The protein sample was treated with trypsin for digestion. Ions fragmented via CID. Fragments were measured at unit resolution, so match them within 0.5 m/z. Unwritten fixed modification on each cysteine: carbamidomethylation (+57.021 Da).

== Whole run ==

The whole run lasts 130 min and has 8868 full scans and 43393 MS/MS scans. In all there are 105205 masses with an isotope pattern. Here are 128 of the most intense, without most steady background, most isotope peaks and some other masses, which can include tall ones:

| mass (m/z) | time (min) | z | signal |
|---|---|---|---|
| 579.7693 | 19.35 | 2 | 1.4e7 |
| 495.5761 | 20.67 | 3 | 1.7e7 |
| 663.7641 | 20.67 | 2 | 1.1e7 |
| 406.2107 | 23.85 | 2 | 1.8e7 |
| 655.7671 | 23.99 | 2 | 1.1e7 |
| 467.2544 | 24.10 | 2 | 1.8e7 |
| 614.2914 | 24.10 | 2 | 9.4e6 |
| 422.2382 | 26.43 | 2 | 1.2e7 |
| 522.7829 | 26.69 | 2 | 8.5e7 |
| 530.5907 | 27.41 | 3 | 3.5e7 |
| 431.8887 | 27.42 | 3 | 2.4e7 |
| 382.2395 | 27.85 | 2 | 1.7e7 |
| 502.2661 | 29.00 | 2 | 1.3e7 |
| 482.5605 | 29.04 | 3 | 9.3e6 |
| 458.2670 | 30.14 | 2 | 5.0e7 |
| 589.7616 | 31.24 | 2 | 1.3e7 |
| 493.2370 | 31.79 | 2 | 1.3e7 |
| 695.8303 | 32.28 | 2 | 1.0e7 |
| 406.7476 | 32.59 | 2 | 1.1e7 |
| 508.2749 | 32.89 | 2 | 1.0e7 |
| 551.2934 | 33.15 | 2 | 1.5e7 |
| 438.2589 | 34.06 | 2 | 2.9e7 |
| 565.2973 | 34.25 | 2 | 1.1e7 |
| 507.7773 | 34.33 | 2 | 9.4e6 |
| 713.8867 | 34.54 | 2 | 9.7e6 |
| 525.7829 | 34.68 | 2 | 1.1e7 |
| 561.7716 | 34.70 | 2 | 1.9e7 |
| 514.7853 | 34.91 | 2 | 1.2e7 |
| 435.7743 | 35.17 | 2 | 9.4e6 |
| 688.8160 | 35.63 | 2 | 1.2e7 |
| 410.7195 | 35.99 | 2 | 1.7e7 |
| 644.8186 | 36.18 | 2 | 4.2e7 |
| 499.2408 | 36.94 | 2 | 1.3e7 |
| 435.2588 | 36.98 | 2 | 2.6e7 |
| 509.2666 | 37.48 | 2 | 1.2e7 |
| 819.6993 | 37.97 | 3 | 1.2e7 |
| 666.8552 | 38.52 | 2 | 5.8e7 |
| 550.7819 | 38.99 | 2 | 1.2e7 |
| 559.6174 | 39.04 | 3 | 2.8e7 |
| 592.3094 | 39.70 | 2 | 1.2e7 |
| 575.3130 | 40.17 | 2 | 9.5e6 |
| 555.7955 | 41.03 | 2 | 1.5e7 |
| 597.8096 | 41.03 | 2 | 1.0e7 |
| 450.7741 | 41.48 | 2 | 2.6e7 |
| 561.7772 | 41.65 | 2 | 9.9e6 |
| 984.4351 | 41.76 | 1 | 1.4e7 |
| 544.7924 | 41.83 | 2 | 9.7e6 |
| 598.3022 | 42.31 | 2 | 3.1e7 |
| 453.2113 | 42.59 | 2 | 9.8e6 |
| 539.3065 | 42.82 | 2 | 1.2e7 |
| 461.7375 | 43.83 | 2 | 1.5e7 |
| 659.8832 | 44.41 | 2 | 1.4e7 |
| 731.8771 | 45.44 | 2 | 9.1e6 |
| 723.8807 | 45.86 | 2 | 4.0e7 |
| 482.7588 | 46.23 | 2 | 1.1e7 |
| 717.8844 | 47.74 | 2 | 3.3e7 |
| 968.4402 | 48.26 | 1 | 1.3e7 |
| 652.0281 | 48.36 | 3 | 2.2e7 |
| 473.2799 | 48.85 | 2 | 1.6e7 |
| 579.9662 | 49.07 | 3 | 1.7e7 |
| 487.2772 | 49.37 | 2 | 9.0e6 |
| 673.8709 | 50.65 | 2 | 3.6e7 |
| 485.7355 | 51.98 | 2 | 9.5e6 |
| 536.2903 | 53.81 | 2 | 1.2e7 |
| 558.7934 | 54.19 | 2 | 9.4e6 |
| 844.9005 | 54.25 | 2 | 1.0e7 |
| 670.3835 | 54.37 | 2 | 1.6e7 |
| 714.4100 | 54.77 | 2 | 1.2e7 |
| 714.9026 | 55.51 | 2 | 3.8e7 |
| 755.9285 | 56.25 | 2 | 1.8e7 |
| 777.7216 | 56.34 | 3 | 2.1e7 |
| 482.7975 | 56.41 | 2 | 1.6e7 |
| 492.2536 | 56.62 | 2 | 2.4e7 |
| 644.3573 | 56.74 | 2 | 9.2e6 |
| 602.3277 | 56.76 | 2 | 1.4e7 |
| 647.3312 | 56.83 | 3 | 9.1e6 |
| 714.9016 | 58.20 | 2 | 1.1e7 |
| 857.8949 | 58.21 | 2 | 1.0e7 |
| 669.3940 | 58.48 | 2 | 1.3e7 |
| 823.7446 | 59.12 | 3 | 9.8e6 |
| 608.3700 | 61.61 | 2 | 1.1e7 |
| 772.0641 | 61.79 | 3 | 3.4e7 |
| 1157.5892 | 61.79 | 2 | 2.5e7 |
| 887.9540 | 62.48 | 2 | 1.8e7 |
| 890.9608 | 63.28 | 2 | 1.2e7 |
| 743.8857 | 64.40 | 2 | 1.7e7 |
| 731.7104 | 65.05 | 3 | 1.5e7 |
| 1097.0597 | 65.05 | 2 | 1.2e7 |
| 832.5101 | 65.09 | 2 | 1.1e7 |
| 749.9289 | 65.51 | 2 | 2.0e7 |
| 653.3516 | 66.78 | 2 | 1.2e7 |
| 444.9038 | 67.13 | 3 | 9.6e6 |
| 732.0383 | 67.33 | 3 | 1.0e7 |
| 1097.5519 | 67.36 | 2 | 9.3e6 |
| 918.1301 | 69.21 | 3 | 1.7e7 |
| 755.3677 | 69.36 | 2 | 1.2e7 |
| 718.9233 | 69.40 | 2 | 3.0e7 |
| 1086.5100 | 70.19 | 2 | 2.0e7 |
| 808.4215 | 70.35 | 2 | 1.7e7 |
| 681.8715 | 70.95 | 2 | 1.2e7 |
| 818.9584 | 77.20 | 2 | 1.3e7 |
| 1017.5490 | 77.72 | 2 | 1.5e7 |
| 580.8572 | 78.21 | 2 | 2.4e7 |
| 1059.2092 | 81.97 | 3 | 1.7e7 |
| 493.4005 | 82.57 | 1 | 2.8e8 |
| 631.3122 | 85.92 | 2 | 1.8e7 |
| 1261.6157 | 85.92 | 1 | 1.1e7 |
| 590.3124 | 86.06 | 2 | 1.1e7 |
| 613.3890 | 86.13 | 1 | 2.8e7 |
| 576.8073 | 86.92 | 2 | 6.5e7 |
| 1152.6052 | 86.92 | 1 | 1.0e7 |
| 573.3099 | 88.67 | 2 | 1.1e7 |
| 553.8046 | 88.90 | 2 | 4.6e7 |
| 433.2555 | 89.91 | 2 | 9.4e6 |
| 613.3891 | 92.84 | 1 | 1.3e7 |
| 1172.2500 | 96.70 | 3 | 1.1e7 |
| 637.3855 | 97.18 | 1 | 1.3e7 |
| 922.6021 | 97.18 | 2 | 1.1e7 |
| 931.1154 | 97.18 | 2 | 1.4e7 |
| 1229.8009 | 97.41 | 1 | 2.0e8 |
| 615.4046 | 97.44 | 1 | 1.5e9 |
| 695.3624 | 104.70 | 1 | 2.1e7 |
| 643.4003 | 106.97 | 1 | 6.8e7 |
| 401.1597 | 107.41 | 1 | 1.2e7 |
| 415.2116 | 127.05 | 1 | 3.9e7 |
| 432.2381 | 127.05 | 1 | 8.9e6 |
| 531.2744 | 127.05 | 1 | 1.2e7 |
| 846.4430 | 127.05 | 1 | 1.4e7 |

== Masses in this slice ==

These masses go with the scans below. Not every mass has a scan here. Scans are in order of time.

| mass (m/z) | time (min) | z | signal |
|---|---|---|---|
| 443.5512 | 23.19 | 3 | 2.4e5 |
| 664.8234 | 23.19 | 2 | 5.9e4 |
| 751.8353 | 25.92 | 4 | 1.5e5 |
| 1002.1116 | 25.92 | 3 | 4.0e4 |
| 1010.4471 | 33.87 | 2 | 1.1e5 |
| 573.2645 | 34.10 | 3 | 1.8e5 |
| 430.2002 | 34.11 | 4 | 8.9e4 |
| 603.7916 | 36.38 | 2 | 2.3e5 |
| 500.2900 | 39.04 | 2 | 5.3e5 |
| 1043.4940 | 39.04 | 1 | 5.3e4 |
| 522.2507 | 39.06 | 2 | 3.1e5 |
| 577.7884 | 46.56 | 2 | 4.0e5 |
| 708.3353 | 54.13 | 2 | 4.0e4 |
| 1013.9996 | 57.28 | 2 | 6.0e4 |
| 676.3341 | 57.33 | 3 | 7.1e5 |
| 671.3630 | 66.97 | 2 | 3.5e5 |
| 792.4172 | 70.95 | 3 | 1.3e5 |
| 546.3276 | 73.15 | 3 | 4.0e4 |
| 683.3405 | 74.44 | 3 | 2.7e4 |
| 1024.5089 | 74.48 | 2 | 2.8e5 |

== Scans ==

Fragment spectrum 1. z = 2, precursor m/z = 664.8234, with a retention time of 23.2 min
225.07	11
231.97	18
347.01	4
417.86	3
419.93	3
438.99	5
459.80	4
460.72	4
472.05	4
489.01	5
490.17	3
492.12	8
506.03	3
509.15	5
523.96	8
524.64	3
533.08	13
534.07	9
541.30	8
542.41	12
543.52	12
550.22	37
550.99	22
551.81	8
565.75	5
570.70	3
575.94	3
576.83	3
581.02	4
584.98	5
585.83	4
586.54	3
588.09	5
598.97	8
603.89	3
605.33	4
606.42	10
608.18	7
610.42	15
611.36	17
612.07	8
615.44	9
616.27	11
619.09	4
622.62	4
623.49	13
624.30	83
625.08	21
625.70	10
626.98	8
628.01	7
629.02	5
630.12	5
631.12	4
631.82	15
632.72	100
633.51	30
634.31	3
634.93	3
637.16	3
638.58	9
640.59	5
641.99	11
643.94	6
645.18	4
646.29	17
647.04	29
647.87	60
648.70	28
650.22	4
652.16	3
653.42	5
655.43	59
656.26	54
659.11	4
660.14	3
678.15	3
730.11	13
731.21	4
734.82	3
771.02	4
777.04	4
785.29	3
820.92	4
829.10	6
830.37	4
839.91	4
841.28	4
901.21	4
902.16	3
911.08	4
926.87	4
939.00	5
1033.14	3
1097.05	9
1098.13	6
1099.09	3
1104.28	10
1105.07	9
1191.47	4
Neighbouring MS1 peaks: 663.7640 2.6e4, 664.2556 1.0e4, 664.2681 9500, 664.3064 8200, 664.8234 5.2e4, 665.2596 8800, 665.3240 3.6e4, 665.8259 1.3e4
Best hit: HSGM(+15.99)AVAGLAADGR
Conf.: very strong
Also possible: n/a
Peak annotations: 225.07 is b2 | 231.97 is y2 | 347.01 is y3 | 489.01 is y5 | 652.16 is b7-H2O | 655.43 is p-H2O^2 | 730.11 is y8 | 731.21 is y8 isotope | 1104.28 is y12 | 1191.47 is y13

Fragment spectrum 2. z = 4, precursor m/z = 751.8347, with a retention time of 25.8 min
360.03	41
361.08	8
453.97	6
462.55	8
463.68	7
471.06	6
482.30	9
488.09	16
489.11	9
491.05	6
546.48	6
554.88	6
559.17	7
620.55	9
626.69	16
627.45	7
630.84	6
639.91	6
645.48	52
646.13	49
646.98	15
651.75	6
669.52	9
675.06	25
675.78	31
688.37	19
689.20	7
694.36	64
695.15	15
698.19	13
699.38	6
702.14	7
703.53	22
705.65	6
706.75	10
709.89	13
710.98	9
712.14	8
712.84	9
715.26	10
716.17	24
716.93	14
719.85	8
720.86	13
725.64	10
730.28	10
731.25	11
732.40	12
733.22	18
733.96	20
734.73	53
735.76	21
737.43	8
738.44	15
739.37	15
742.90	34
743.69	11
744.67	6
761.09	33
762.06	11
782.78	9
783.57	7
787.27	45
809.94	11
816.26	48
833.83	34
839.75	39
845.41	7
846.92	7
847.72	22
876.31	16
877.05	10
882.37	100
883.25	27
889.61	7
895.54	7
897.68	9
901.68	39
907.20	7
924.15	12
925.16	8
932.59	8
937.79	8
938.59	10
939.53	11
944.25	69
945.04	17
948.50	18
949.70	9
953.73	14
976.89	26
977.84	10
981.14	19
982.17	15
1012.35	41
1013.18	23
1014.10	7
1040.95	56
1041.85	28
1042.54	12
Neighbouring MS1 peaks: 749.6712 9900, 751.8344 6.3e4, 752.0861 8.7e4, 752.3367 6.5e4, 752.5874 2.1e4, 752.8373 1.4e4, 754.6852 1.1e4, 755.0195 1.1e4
Best hit: KSQEEQERPSSDYETTGAGYDSAQGQR
Conf.: very strong
Also possible: n/a
Peak annotations: 360.03 is y3 | 361.08 is y3 isotope | 462.55 is y8^2 | 471.06 is y4-NH3 | 488.09 is y4 | 491.05 is y9^2 | 559.17 is y5 | 646.13 is y6 | 646.98 is y6 isotope | 694.36 is b19^3 | 720.86 is y14^2 | 730.28 is b6 | 761.09 is y7 | 762.06 is y7 isotope | 782.78 is b13^2 | 816.26 is b22^3 | 839.75 is b23^3 | 882.37 is b24^3 | 897.68 is b15^2 | 907.20 is y8-NH3 | 924.15 is y8 | 925.16 is y8 isotope | 944.25 is b26^3 | 948.50 is b16^2 | 976.89 is b17^2 | 981.14 is y9 | 982.17 is y9 isotope | 1012.35 is b18^2 | 1040.95 is b19^2

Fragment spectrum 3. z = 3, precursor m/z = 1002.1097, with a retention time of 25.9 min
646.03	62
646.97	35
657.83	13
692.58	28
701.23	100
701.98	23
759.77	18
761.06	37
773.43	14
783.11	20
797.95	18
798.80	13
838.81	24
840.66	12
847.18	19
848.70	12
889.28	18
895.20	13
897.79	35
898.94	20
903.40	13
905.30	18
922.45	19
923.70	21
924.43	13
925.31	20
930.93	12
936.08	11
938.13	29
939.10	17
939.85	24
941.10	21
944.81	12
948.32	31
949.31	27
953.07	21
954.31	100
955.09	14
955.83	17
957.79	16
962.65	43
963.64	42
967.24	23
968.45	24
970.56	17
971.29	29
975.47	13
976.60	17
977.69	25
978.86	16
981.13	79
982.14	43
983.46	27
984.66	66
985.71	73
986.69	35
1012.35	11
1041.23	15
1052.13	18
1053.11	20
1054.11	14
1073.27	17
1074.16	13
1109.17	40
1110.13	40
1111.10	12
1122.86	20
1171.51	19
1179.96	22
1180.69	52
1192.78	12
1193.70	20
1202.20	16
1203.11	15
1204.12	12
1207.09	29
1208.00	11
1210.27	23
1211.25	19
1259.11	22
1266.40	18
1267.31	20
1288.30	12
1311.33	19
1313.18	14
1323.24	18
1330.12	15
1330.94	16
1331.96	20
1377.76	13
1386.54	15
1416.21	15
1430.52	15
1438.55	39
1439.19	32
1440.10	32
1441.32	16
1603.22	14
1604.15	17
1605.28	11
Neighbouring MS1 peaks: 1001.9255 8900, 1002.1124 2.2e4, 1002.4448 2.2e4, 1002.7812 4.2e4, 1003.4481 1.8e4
The same neutral mass as scan 2, in a different charge state and at about the same time. Recurring here: that scan's b15^2, b16^2, b17^2, b18^2, y6, y7 and y9.
Best hit: KSQEEQERPSSDYETTGAGYDSAQGQR
Conf.: very strong
Also possible: n/a
Peak annotations: 646.03 is y6 | 646.97 is y6 isotope | 701.23 is b12^2 | 761.06 is y7 | 847.18 is b14^2 | 897.79 is b15^2 | 903.40 is y17^2 | 948.32 is b16^2 | 976.60 is b17^2 | 981.13 is y9 | 982.14 is y9 isotope | 1012.35 is b18^2 | 1052.13 is y10 | 1073.27 is y20^2 | 1109.17 is y11 | 1179.96 is b21^2 | 1210.27 is y12 | 1211.25 is y12 isotope | 1259.11 is b23^2 | 1266.40 is y23^2 | 1311.33 is y13 | 1330.94 is y24^2 | 1438.55 is y26^2

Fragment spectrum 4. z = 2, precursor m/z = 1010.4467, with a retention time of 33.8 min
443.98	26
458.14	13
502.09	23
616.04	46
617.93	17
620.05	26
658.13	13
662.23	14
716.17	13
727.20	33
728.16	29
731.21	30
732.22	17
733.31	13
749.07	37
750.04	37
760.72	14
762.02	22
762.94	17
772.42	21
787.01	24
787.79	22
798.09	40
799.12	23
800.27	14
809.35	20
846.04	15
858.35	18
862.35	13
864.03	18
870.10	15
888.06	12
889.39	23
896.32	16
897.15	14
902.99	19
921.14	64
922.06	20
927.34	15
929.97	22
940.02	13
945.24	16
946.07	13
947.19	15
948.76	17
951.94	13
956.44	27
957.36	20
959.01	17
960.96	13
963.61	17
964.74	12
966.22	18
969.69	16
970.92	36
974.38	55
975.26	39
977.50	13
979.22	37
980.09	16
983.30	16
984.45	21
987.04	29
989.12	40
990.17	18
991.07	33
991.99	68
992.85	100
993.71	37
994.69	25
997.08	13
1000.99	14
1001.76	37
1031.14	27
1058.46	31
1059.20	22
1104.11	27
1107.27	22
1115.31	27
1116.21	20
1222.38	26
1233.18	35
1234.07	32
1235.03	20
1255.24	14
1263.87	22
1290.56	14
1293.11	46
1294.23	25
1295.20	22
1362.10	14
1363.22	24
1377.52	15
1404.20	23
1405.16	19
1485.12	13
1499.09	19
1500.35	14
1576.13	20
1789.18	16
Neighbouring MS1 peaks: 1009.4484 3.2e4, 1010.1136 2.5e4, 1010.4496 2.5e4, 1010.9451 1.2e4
Best hit: FGQTSHETTGGWDTAPDGR
Conf.: very strong
Also possible: n/a
Peak annotations: 443.98 is y4 | 616.04 is y6 | 658.13 is b6 | 731.21 is y7 | 732.22 is y7 isotope | 750.04 is y14^2 | 787.01 is b7 | 870.10 is b8-H2O | 888.06 is b8 | 974.38 is y9 | 975.26 is y9 isotope | 989.12 is b9 | 990.17 is b9 isotope | 1031.14 is y10 | 1233.18 is y12 | 1234.07 is y12 isotope | 1404.20 is b13 | 1405.16 is b13 isotope

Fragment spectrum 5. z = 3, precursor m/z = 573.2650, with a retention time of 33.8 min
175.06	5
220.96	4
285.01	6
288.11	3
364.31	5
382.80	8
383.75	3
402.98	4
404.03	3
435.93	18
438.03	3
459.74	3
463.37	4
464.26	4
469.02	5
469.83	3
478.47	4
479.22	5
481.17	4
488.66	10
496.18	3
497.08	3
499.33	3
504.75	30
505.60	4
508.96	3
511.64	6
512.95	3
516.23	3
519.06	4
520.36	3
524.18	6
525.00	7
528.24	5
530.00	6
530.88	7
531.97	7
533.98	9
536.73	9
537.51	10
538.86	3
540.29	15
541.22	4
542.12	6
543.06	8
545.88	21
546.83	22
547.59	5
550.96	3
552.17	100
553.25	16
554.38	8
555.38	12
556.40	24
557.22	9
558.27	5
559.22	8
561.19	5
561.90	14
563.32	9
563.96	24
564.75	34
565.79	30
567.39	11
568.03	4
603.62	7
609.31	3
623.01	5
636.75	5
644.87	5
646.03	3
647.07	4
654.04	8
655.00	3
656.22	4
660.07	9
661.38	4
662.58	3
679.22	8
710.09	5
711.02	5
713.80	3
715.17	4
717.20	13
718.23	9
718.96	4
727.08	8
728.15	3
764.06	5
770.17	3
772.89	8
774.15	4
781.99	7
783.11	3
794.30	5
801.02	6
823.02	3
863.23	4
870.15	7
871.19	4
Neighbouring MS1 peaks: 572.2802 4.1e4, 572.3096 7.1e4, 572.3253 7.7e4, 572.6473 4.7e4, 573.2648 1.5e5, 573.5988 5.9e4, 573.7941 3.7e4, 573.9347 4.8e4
Best hit: M(+15.99)HYM(+15.99)DLIQNHIDR
Conf.: very strong
Also possible: n/a
Peak annotations: 175.06 is y1 | 285.01 is b2 | 504.75 is y8^2 | 540.29 is y4 | 541.22 is y4 isotope | 567.39 is p-H2O^3 | 717.20 is y11^2

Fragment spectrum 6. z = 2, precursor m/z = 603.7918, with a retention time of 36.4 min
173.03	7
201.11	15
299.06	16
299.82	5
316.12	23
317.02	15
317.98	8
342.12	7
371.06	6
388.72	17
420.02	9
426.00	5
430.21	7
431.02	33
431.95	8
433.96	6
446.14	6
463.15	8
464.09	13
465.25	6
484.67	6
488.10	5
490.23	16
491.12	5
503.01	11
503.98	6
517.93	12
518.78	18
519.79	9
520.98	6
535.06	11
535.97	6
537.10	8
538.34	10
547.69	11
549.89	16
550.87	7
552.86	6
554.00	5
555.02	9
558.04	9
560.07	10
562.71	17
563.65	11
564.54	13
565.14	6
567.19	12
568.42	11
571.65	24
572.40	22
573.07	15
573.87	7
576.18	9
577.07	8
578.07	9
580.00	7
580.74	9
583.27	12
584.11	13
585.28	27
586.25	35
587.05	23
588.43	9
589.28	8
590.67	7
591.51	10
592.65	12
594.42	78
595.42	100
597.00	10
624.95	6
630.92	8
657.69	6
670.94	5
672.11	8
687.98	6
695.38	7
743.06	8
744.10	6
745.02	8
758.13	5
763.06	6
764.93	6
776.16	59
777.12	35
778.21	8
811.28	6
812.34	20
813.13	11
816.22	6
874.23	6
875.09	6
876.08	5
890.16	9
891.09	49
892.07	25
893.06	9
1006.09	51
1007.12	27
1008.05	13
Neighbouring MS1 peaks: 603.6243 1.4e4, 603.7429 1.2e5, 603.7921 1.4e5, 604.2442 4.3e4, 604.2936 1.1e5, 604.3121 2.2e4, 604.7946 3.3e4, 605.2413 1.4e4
Best hit: SLDDPNTFAAR
Conf.: very strong
Also possible: n/a
Peak annotations: 173.03 is a2 | 201.11 is b2 | 299.06 is y3-H2O | 316.12 is b3 | 388.72 is y7^2 | 431.02 is b4 | 431.95 is b4 isotope | 464.09 is y4 | 565.14 is y5 | 594.42 is p-H2O^2 | 743.06 is b7 | 776.16 is y7 | 777.12 is y7 isotope | 874.23 is y8-NH3 | 890.16 is b8 | 891.09 is y8 | 892.07 is y8 isotope | 1006.09 is y9 | 1007.12 is y9 isotope

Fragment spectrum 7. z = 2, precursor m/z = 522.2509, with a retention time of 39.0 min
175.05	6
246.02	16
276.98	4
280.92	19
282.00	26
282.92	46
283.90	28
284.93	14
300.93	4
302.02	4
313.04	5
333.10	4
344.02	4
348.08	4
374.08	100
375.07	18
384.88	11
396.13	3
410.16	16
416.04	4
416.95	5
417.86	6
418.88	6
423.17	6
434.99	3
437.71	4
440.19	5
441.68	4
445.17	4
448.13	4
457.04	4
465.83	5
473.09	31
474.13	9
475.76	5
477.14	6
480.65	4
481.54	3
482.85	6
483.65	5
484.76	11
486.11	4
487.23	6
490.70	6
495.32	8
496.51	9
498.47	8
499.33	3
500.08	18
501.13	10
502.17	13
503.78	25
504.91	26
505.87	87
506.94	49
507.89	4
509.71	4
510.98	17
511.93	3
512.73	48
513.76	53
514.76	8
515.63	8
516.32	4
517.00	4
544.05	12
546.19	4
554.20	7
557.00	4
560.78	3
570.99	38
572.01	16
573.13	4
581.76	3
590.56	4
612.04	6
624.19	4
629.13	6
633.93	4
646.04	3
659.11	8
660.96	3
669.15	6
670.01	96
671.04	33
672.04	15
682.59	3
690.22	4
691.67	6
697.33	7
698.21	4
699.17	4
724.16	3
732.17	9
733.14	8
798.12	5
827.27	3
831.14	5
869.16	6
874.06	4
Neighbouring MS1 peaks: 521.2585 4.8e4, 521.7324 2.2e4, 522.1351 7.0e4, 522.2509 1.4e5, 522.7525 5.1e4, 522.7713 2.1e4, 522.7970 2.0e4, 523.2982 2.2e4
Best hit: (-17.03)-QICDAVQAR
Conf.: very strong
Also possible: n/a
Peak annotations: 175.05 is y1 | 246.02 is y2 | 374.08 is y3 | 375.07 is y3 isotope | 384.88 is b3 | 410.16 is y7^2 | 473.09 is y4 | 474.13 is y4 isotope | 500.08 is b4 | 544.05 is y5 | 570.99 is b5 | 572.01 is b5 isotope | 659.11 is y6 | 670.01 is b6 | 671.04 is b6 isotope | 798.12 is b7 | 869.16 is b8

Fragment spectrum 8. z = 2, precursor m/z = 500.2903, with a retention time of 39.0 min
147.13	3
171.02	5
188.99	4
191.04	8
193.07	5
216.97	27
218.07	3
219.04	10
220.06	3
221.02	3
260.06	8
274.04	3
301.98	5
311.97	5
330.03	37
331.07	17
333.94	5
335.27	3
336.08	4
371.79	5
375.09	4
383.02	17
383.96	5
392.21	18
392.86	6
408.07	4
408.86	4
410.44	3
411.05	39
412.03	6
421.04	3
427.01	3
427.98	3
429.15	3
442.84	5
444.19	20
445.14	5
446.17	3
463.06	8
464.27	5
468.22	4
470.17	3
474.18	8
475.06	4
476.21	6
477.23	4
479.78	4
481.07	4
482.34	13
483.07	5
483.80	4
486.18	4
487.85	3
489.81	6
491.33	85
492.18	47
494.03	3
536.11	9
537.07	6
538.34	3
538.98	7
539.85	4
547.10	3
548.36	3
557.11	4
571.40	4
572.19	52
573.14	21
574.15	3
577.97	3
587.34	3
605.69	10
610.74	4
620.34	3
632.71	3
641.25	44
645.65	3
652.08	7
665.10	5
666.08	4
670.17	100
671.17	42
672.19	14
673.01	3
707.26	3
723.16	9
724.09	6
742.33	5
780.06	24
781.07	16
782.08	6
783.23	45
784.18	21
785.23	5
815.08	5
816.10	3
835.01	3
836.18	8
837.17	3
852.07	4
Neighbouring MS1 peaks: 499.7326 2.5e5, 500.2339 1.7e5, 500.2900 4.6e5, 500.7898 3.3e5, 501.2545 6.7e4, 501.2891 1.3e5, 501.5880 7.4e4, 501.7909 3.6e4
Best hit: TDIPILAEK
Conf.: weak
Also possible: TDLPVVVEK - very weak
Another sequence also explains some of the peaks.
Peak annotations (first sequence): 188.99 is a2 | 216.97 is b2 | 301.98 is a3 | 311.97 is b3-H2O | 330.03 is b3 | 383.02 is y7-H2O^2 | 392.21 is y7^2 | 427.01 is b4 | 491.33 is p-H2O^2 | 670.17 is y6 | 671.17 is y6 isotope | 783.23 is y7 | 784.18 is y7 isotope

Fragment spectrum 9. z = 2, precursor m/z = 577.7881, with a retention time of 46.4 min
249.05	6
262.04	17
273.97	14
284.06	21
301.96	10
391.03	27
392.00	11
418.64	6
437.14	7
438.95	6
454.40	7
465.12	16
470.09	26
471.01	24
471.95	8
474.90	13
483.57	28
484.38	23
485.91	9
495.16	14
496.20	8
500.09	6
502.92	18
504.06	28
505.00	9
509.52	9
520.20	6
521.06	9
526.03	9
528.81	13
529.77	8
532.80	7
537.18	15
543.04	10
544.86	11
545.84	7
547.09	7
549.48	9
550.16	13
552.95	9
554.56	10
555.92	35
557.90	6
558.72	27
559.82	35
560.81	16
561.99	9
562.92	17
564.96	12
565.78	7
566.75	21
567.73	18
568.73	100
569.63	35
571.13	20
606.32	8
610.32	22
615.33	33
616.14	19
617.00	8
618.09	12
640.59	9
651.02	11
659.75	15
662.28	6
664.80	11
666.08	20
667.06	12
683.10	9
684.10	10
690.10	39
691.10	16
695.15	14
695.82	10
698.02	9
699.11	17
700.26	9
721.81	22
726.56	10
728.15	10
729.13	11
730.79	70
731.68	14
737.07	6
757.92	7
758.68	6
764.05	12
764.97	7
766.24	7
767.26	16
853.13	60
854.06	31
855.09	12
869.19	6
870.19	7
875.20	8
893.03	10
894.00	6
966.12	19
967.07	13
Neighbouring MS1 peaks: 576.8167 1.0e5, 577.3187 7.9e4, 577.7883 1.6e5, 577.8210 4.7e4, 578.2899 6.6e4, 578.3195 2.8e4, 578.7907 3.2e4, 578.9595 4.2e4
Best hit: STIYDALESR
Conf.: strong
Also possible: n/a
Peak annotations: 262.04 is y2 | 273.97 is a3 | 301.96 is b3 | 391.03 is y3 | 437.14 is a4 | 465.12 is b4 | 483.57 is y8^2 | 504.06 is y4 | 505.00 is y4 isotope | 568.73 is p-H2O^2 | 651.02 is b6 | 690.10 is y6 | 691.10 is y6 isotope | 853.13 is y7 | 854.06 is y7 isotope | 875.20 is b8-H2O

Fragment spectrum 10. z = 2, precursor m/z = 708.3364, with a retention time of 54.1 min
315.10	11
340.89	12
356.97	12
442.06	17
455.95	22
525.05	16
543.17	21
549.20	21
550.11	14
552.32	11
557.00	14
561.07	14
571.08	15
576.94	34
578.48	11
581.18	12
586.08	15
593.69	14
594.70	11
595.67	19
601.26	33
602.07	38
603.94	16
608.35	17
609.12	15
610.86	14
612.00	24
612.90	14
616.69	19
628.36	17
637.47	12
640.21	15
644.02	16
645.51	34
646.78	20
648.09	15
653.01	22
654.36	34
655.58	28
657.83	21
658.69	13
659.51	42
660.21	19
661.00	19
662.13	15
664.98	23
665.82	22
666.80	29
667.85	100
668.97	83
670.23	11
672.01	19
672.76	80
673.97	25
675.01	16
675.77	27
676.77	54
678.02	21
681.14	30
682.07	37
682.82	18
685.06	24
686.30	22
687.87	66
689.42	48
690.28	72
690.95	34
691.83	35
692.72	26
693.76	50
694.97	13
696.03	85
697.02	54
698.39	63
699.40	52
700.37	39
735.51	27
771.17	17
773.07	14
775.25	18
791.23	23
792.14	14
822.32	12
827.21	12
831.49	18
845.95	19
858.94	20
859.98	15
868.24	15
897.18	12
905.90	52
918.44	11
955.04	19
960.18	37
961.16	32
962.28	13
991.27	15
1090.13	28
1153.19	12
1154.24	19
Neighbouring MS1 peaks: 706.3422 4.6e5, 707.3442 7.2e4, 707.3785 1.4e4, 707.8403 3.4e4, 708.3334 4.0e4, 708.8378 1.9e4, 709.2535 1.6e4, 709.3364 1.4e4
Best hit: SPGDVTYFICTR
Conf.: weak
Also possible: n/a
Peak annotations: 356.97 is b4 | 549.20 is y4 | 664.98 is y11^2 | 960.18 is y7

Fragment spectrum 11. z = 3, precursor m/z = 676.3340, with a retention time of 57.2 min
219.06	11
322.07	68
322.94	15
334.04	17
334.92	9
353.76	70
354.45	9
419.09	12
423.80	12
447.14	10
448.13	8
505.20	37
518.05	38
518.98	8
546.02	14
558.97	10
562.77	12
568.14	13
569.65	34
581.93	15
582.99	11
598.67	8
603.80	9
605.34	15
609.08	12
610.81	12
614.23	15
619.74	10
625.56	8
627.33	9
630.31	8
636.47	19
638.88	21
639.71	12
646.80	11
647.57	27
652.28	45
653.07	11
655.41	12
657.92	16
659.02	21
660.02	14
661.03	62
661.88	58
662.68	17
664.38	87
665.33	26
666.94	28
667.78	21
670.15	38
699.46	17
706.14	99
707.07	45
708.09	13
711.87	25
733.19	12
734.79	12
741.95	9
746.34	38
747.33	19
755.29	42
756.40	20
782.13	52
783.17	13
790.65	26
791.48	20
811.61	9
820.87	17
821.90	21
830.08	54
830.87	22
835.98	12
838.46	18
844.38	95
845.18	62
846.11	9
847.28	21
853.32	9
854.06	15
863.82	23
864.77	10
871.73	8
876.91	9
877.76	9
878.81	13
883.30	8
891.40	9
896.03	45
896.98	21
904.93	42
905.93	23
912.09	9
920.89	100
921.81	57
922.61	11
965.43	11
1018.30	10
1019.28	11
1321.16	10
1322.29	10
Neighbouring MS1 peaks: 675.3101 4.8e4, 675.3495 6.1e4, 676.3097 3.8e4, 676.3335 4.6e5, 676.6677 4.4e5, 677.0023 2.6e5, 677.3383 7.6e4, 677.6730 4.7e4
Best hit: AFDLASKPEGFGTPTADFR
Conf.: very strong
Also possible: n/a
Peak annotations: 219.06 is b2 or y3^2 | 322.07 is y2 | 334.04 is b3 | 353.76 is y6^2 | 419.09 is y3-H2O or a4 | 447.14 is b4 | 518.05 is b5 | 518.98 is b5 isotope | 609.08 is y5 | 610.81 is b12^2 | 647.57 is y12^2 | 661.03 is b13^2 | 670.15 is p-H2O^3 | 706.14 is y6 | 707.07 is y6 isotope | 711.87 is y13^2 | 733.19 is b7 | 755.29 is y14^2 | 790.65 is y15^2 | 830.08 is b8 | 844.38 is b17-H2O^2 | 847.28 is y16^2 or y8-NH3 | 853.32 is b17^2 | 904.93 is y17^2

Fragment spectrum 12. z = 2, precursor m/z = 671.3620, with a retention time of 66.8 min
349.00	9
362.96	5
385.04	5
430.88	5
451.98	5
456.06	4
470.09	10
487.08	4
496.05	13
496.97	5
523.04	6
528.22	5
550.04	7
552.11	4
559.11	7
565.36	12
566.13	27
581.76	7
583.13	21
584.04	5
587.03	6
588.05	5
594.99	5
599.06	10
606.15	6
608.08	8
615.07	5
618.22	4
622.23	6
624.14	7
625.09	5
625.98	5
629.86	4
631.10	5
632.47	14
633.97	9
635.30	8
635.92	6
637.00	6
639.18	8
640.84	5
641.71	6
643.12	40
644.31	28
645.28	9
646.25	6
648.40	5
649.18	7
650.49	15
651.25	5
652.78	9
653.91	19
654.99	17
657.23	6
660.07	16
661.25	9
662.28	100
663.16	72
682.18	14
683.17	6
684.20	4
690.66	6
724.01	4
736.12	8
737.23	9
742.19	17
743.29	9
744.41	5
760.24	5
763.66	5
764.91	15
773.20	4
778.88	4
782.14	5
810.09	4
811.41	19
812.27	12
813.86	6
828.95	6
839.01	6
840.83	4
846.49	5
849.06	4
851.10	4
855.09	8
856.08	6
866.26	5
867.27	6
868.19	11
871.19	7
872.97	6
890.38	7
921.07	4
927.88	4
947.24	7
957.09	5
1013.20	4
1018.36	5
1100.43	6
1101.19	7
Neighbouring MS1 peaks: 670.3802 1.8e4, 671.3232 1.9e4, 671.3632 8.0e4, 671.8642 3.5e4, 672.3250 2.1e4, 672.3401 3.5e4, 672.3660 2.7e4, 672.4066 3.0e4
Best hit: QLSSALVFFSSR
Conf.: very strong
Also possible: n/a
Peak annotations: 349.00 is y3 | 470.09 is b5-NH3 | 487.08 is b5 | 496.05 is y4 | 496.97 is y4 isotope | 583.13 is b6-NH3 | 584.04 is b6-NH3 isotope | 643.12 is y5 | 662.28 is p-H2O^2 | 682.18 is b7-NH3 | 683.17 is b7-NH3 isotope | 742.19 is y6 | 743.29 is y6 isotope | 1100.43 is y10

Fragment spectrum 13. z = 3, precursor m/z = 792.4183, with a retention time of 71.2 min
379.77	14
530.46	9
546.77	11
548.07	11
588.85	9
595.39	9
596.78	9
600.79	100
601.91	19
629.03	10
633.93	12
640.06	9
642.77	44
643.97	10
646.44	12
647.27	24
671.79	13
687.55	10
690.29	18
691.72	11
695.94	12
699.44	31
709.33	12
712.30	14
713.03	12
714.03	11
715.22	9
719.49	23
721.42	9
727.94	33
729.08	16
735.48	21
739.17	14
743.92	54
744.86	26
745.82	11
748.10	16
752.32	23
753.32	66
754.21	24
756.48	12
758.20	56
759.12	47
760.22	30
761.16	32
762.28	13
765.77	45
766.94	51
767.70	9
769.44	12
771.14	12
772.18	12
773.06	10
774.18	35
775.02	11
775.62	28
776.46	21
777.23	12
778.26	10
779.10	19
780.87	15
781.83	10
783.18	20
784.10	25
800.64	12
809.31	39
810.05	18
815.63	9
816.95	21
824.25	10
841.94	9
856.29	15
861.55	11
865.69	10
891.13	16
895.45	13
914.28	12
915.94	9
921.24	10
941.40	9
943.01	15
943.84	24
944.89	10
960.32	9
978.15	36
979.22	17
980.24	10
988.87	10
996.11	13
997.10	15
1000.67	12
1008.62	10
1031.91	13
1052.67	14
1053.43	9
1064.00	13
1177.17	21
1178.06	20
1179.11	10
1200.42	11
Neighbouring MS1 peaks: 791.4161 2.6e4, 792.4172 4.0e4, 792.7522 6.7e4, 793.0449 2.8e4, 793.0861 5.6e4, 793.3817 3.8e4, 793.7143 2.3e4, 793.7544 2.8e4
Best hit: NSLYIQEHADIIGYPIYLPR
Conf.: weak
Also possible: n/a
Peak annotations: 548.07 is y4 | 642.77 is b11^2 | 695.94 is y12^2 | 699.44 is b12^2 | 727.94 is b13^2 | 758.20 is y6 | 809.31 is b14^2 | 914.28 is b16^2 | 921.24 is y7 | 978.15 is y8 | 979.22 is y8 isotope

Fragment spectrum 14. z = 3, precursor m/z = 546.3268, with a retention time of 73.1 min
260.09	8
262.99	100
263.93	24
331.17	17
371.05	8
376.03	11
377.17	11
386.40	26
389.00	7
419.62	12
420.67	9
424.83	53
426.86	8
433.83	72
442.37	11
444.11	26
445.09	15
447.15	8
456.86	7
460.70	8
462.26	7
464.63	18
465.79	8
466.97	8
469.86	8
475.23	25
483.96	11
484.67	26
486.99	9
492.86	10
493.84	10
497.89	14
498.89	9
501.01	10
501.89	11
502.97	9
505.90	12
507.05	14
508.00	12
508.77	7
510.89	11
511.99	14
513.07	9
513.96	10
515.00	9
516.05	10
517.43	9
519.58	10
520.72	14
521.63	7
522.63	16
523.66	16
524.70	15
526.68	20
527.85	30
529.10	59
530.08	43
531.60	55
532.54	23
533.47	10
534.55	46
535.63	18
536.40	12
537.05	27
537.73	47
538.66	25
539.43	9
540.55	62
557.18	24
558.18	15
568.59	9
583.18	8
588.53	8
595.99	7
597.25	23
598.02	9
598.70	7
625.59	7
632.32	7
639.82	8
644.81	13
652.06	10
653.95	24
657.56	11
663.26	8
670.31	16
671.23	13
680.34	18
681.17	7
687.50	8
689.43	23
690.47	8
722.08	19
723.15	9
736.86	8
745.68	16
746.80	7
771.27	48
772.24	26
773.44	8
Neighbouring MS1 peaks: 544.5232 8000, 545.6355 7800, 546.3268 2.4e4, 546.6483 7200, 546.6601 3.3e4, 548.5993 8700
Best hit: GQHSLETITLLLALK
Conf.: very strong
Also possible: n/a
Peak annotations: 260.09 is y2 | 331.17 is y3 | 377.17 is b7^2 or y7-H2O^2 | 386.40 is y7^2 | 433.83 is b8^2 | 444.11 is y4 | 531.60 is b10-H2O^2 | 557.18 is y5 | 597.25 is b11^2 | 652.06 is b6 | 653.95 is b12^2 | 670.31 is y6 | 689.43 is b13^2 | 771.27 is y7 | 772.24 is y7 isotope

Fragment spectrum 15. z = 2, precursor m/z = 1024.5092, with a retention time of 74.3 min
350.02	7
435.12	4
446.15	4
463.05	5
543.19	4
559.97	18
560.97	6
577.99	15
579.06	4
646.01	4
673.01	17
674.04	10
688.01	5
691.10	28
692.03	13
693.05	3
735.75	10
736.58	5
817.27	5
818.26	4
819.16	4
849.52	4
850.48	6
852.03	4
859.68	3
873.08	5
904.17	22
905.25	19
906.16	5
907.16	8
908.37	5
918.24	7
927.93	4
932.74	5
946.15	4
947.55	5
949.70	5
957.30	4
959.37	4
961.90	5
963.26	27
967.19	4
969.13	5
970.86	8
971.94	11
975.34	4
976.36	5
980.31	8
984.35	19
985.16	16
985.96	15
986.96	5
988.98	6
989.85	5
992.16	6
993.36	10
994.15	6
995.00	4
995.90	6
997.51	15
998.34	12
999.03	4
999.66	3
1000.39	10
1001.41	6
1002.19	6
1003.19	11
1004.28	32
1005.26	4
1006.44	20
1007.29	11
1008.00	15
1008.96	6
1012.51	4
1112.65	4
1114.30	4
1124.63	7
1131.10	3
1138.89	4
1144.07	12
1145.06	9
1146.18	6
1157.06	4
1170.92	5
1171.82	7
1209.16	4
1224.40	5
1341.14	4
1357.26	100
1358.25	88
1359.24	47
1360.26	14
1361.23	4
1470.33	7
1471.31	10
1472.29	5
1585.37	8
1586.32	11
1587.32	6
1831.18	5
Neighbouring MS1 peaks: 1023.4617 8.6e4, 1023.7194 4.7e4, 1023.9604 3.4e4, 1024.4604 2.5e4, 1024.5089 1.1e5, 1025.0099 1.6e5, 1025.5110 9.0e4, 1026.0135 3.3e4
Best hit: SFDIDLPEQVSEDELIAK
Conf.: very strong
Also possible: n/a
Peak annotations: 350.02 is b3 | 463.05 is b4 | 559.97 is b5-H2O | 560.97 is b5-H2O isotope | 577.99 is b5 | 579.06 is b5 isotope | 673.01 is b6-H2O | 674.04 is b6-H2O isotope | 688.01 is y6 | 691.10 is b6 | 692.03 is b6 isotope | 735.75 is y13^2 | 817.27 is y7 | 904.17 is y8 | 907.16 is y16^2 | 971.94 is y17-H2O^2 | 1003.19 is y9 | 1114.30 is y10-NH3 | 1144.07 is b10 | 1145.06 is b10 isotope | 1357.26 is y12 | 1358.25 is y12 isotope | 1470.33 is y13 | 1585.37 is y14 | 1586.32 is b14-H2O

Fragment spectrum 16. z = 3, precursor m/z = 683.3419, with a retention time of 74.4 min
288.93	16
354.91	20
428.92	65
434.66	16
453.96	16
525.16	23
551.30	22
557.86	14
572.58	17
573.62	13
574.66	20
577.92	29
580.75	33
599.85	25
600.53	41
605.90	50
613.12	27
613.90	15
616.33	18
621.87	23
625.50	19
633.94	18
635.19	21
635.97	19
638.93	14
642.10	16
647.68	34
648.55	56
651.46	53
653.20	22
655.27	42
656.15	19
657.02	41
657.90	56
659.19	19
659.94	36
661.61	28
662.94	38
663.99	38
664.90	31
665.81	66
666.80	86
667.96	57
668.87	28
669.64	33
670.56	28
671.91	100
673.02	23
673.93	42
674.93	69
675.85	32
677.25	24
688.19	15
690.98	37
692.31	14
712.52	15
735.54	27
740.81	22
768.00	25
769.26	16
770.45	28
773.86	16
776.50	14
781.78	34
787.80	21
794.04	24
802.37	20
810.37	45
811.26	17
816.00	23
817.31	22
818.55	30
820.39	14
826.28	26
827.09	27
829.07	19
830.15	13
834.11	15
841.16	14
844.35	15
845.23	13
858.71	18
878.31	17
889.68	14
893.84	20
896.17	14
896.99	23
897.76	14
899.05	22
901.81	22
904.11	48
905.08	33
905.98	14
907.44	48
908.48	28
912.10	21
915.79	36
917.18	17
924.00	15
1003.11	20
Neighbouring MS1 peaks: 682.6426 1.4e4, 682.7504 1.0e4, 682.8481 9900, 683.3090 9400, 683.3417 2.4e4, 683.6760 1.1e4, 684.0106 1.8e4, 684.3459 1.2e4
Best hit: SFDIDLPEQVSEDELIAK
Conf.: strong
Also possible: n/a
Peak annotations: 616.33 is b11^2 | 817.31 is y7 | 907.44 is y16^2 | 915.79 is b16^2

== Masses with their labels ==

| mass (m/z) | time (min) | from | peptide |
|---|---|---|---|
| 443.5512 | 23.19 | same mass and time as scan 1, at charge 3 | HSGM(+15.99)AVAGLAADGR |
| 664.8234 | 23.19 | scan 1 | HSGM(+15.99)AVAGLAADGR |
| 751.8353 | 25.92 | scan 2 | KSQEEQERPSSDYETTGAGYDSAQGQR |
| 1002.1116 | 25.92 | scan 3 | KSQEEQERPSSDYETTGAGYDSAQGQR |
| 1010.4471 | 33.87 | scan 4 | FGQTSHETTGGWDTAPDGR |
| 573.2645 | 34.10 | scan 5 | M(+15.99)HYM(+15.99)DLIQNHIDR |
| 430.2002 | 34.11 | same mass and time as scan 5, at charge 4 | M(+15.99)HYM(+15.99)DLIQNHIDR |
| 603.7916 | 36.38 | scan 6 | SLDDPNTFAAR |
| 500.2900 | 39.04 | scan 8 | TDIPILAEK (only a guess) |
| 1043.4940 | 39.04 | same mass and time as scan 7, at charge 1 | (-17.03)-QICDAVQAR |
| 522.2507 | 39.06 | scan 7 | (-17.03)-QICDAVQAR |
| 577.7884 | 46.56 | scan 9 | STIYDALESR |
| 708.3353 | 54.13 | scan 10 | SPGDVTYFICTR (only a guess) |
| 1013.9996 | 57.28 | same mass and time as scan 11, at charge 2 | AFDLASKPEGFGTPTADFR |
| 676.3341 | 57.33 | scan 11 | AFDLASKPEGFGTPTADFR |
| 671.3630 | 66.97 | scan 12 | QLSSALVFFSSR |
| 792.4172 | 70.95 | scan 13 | NSLYIQEHADIIGYPIYLPR (only a guess) |
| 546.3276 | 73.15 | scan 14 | GQHSLETITLLLALK |
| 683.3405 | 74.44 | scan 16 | SFDIDLPEQVSEDELIAK |
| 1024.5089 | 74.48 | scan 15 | SFDIDLPEQVSEDELIAK |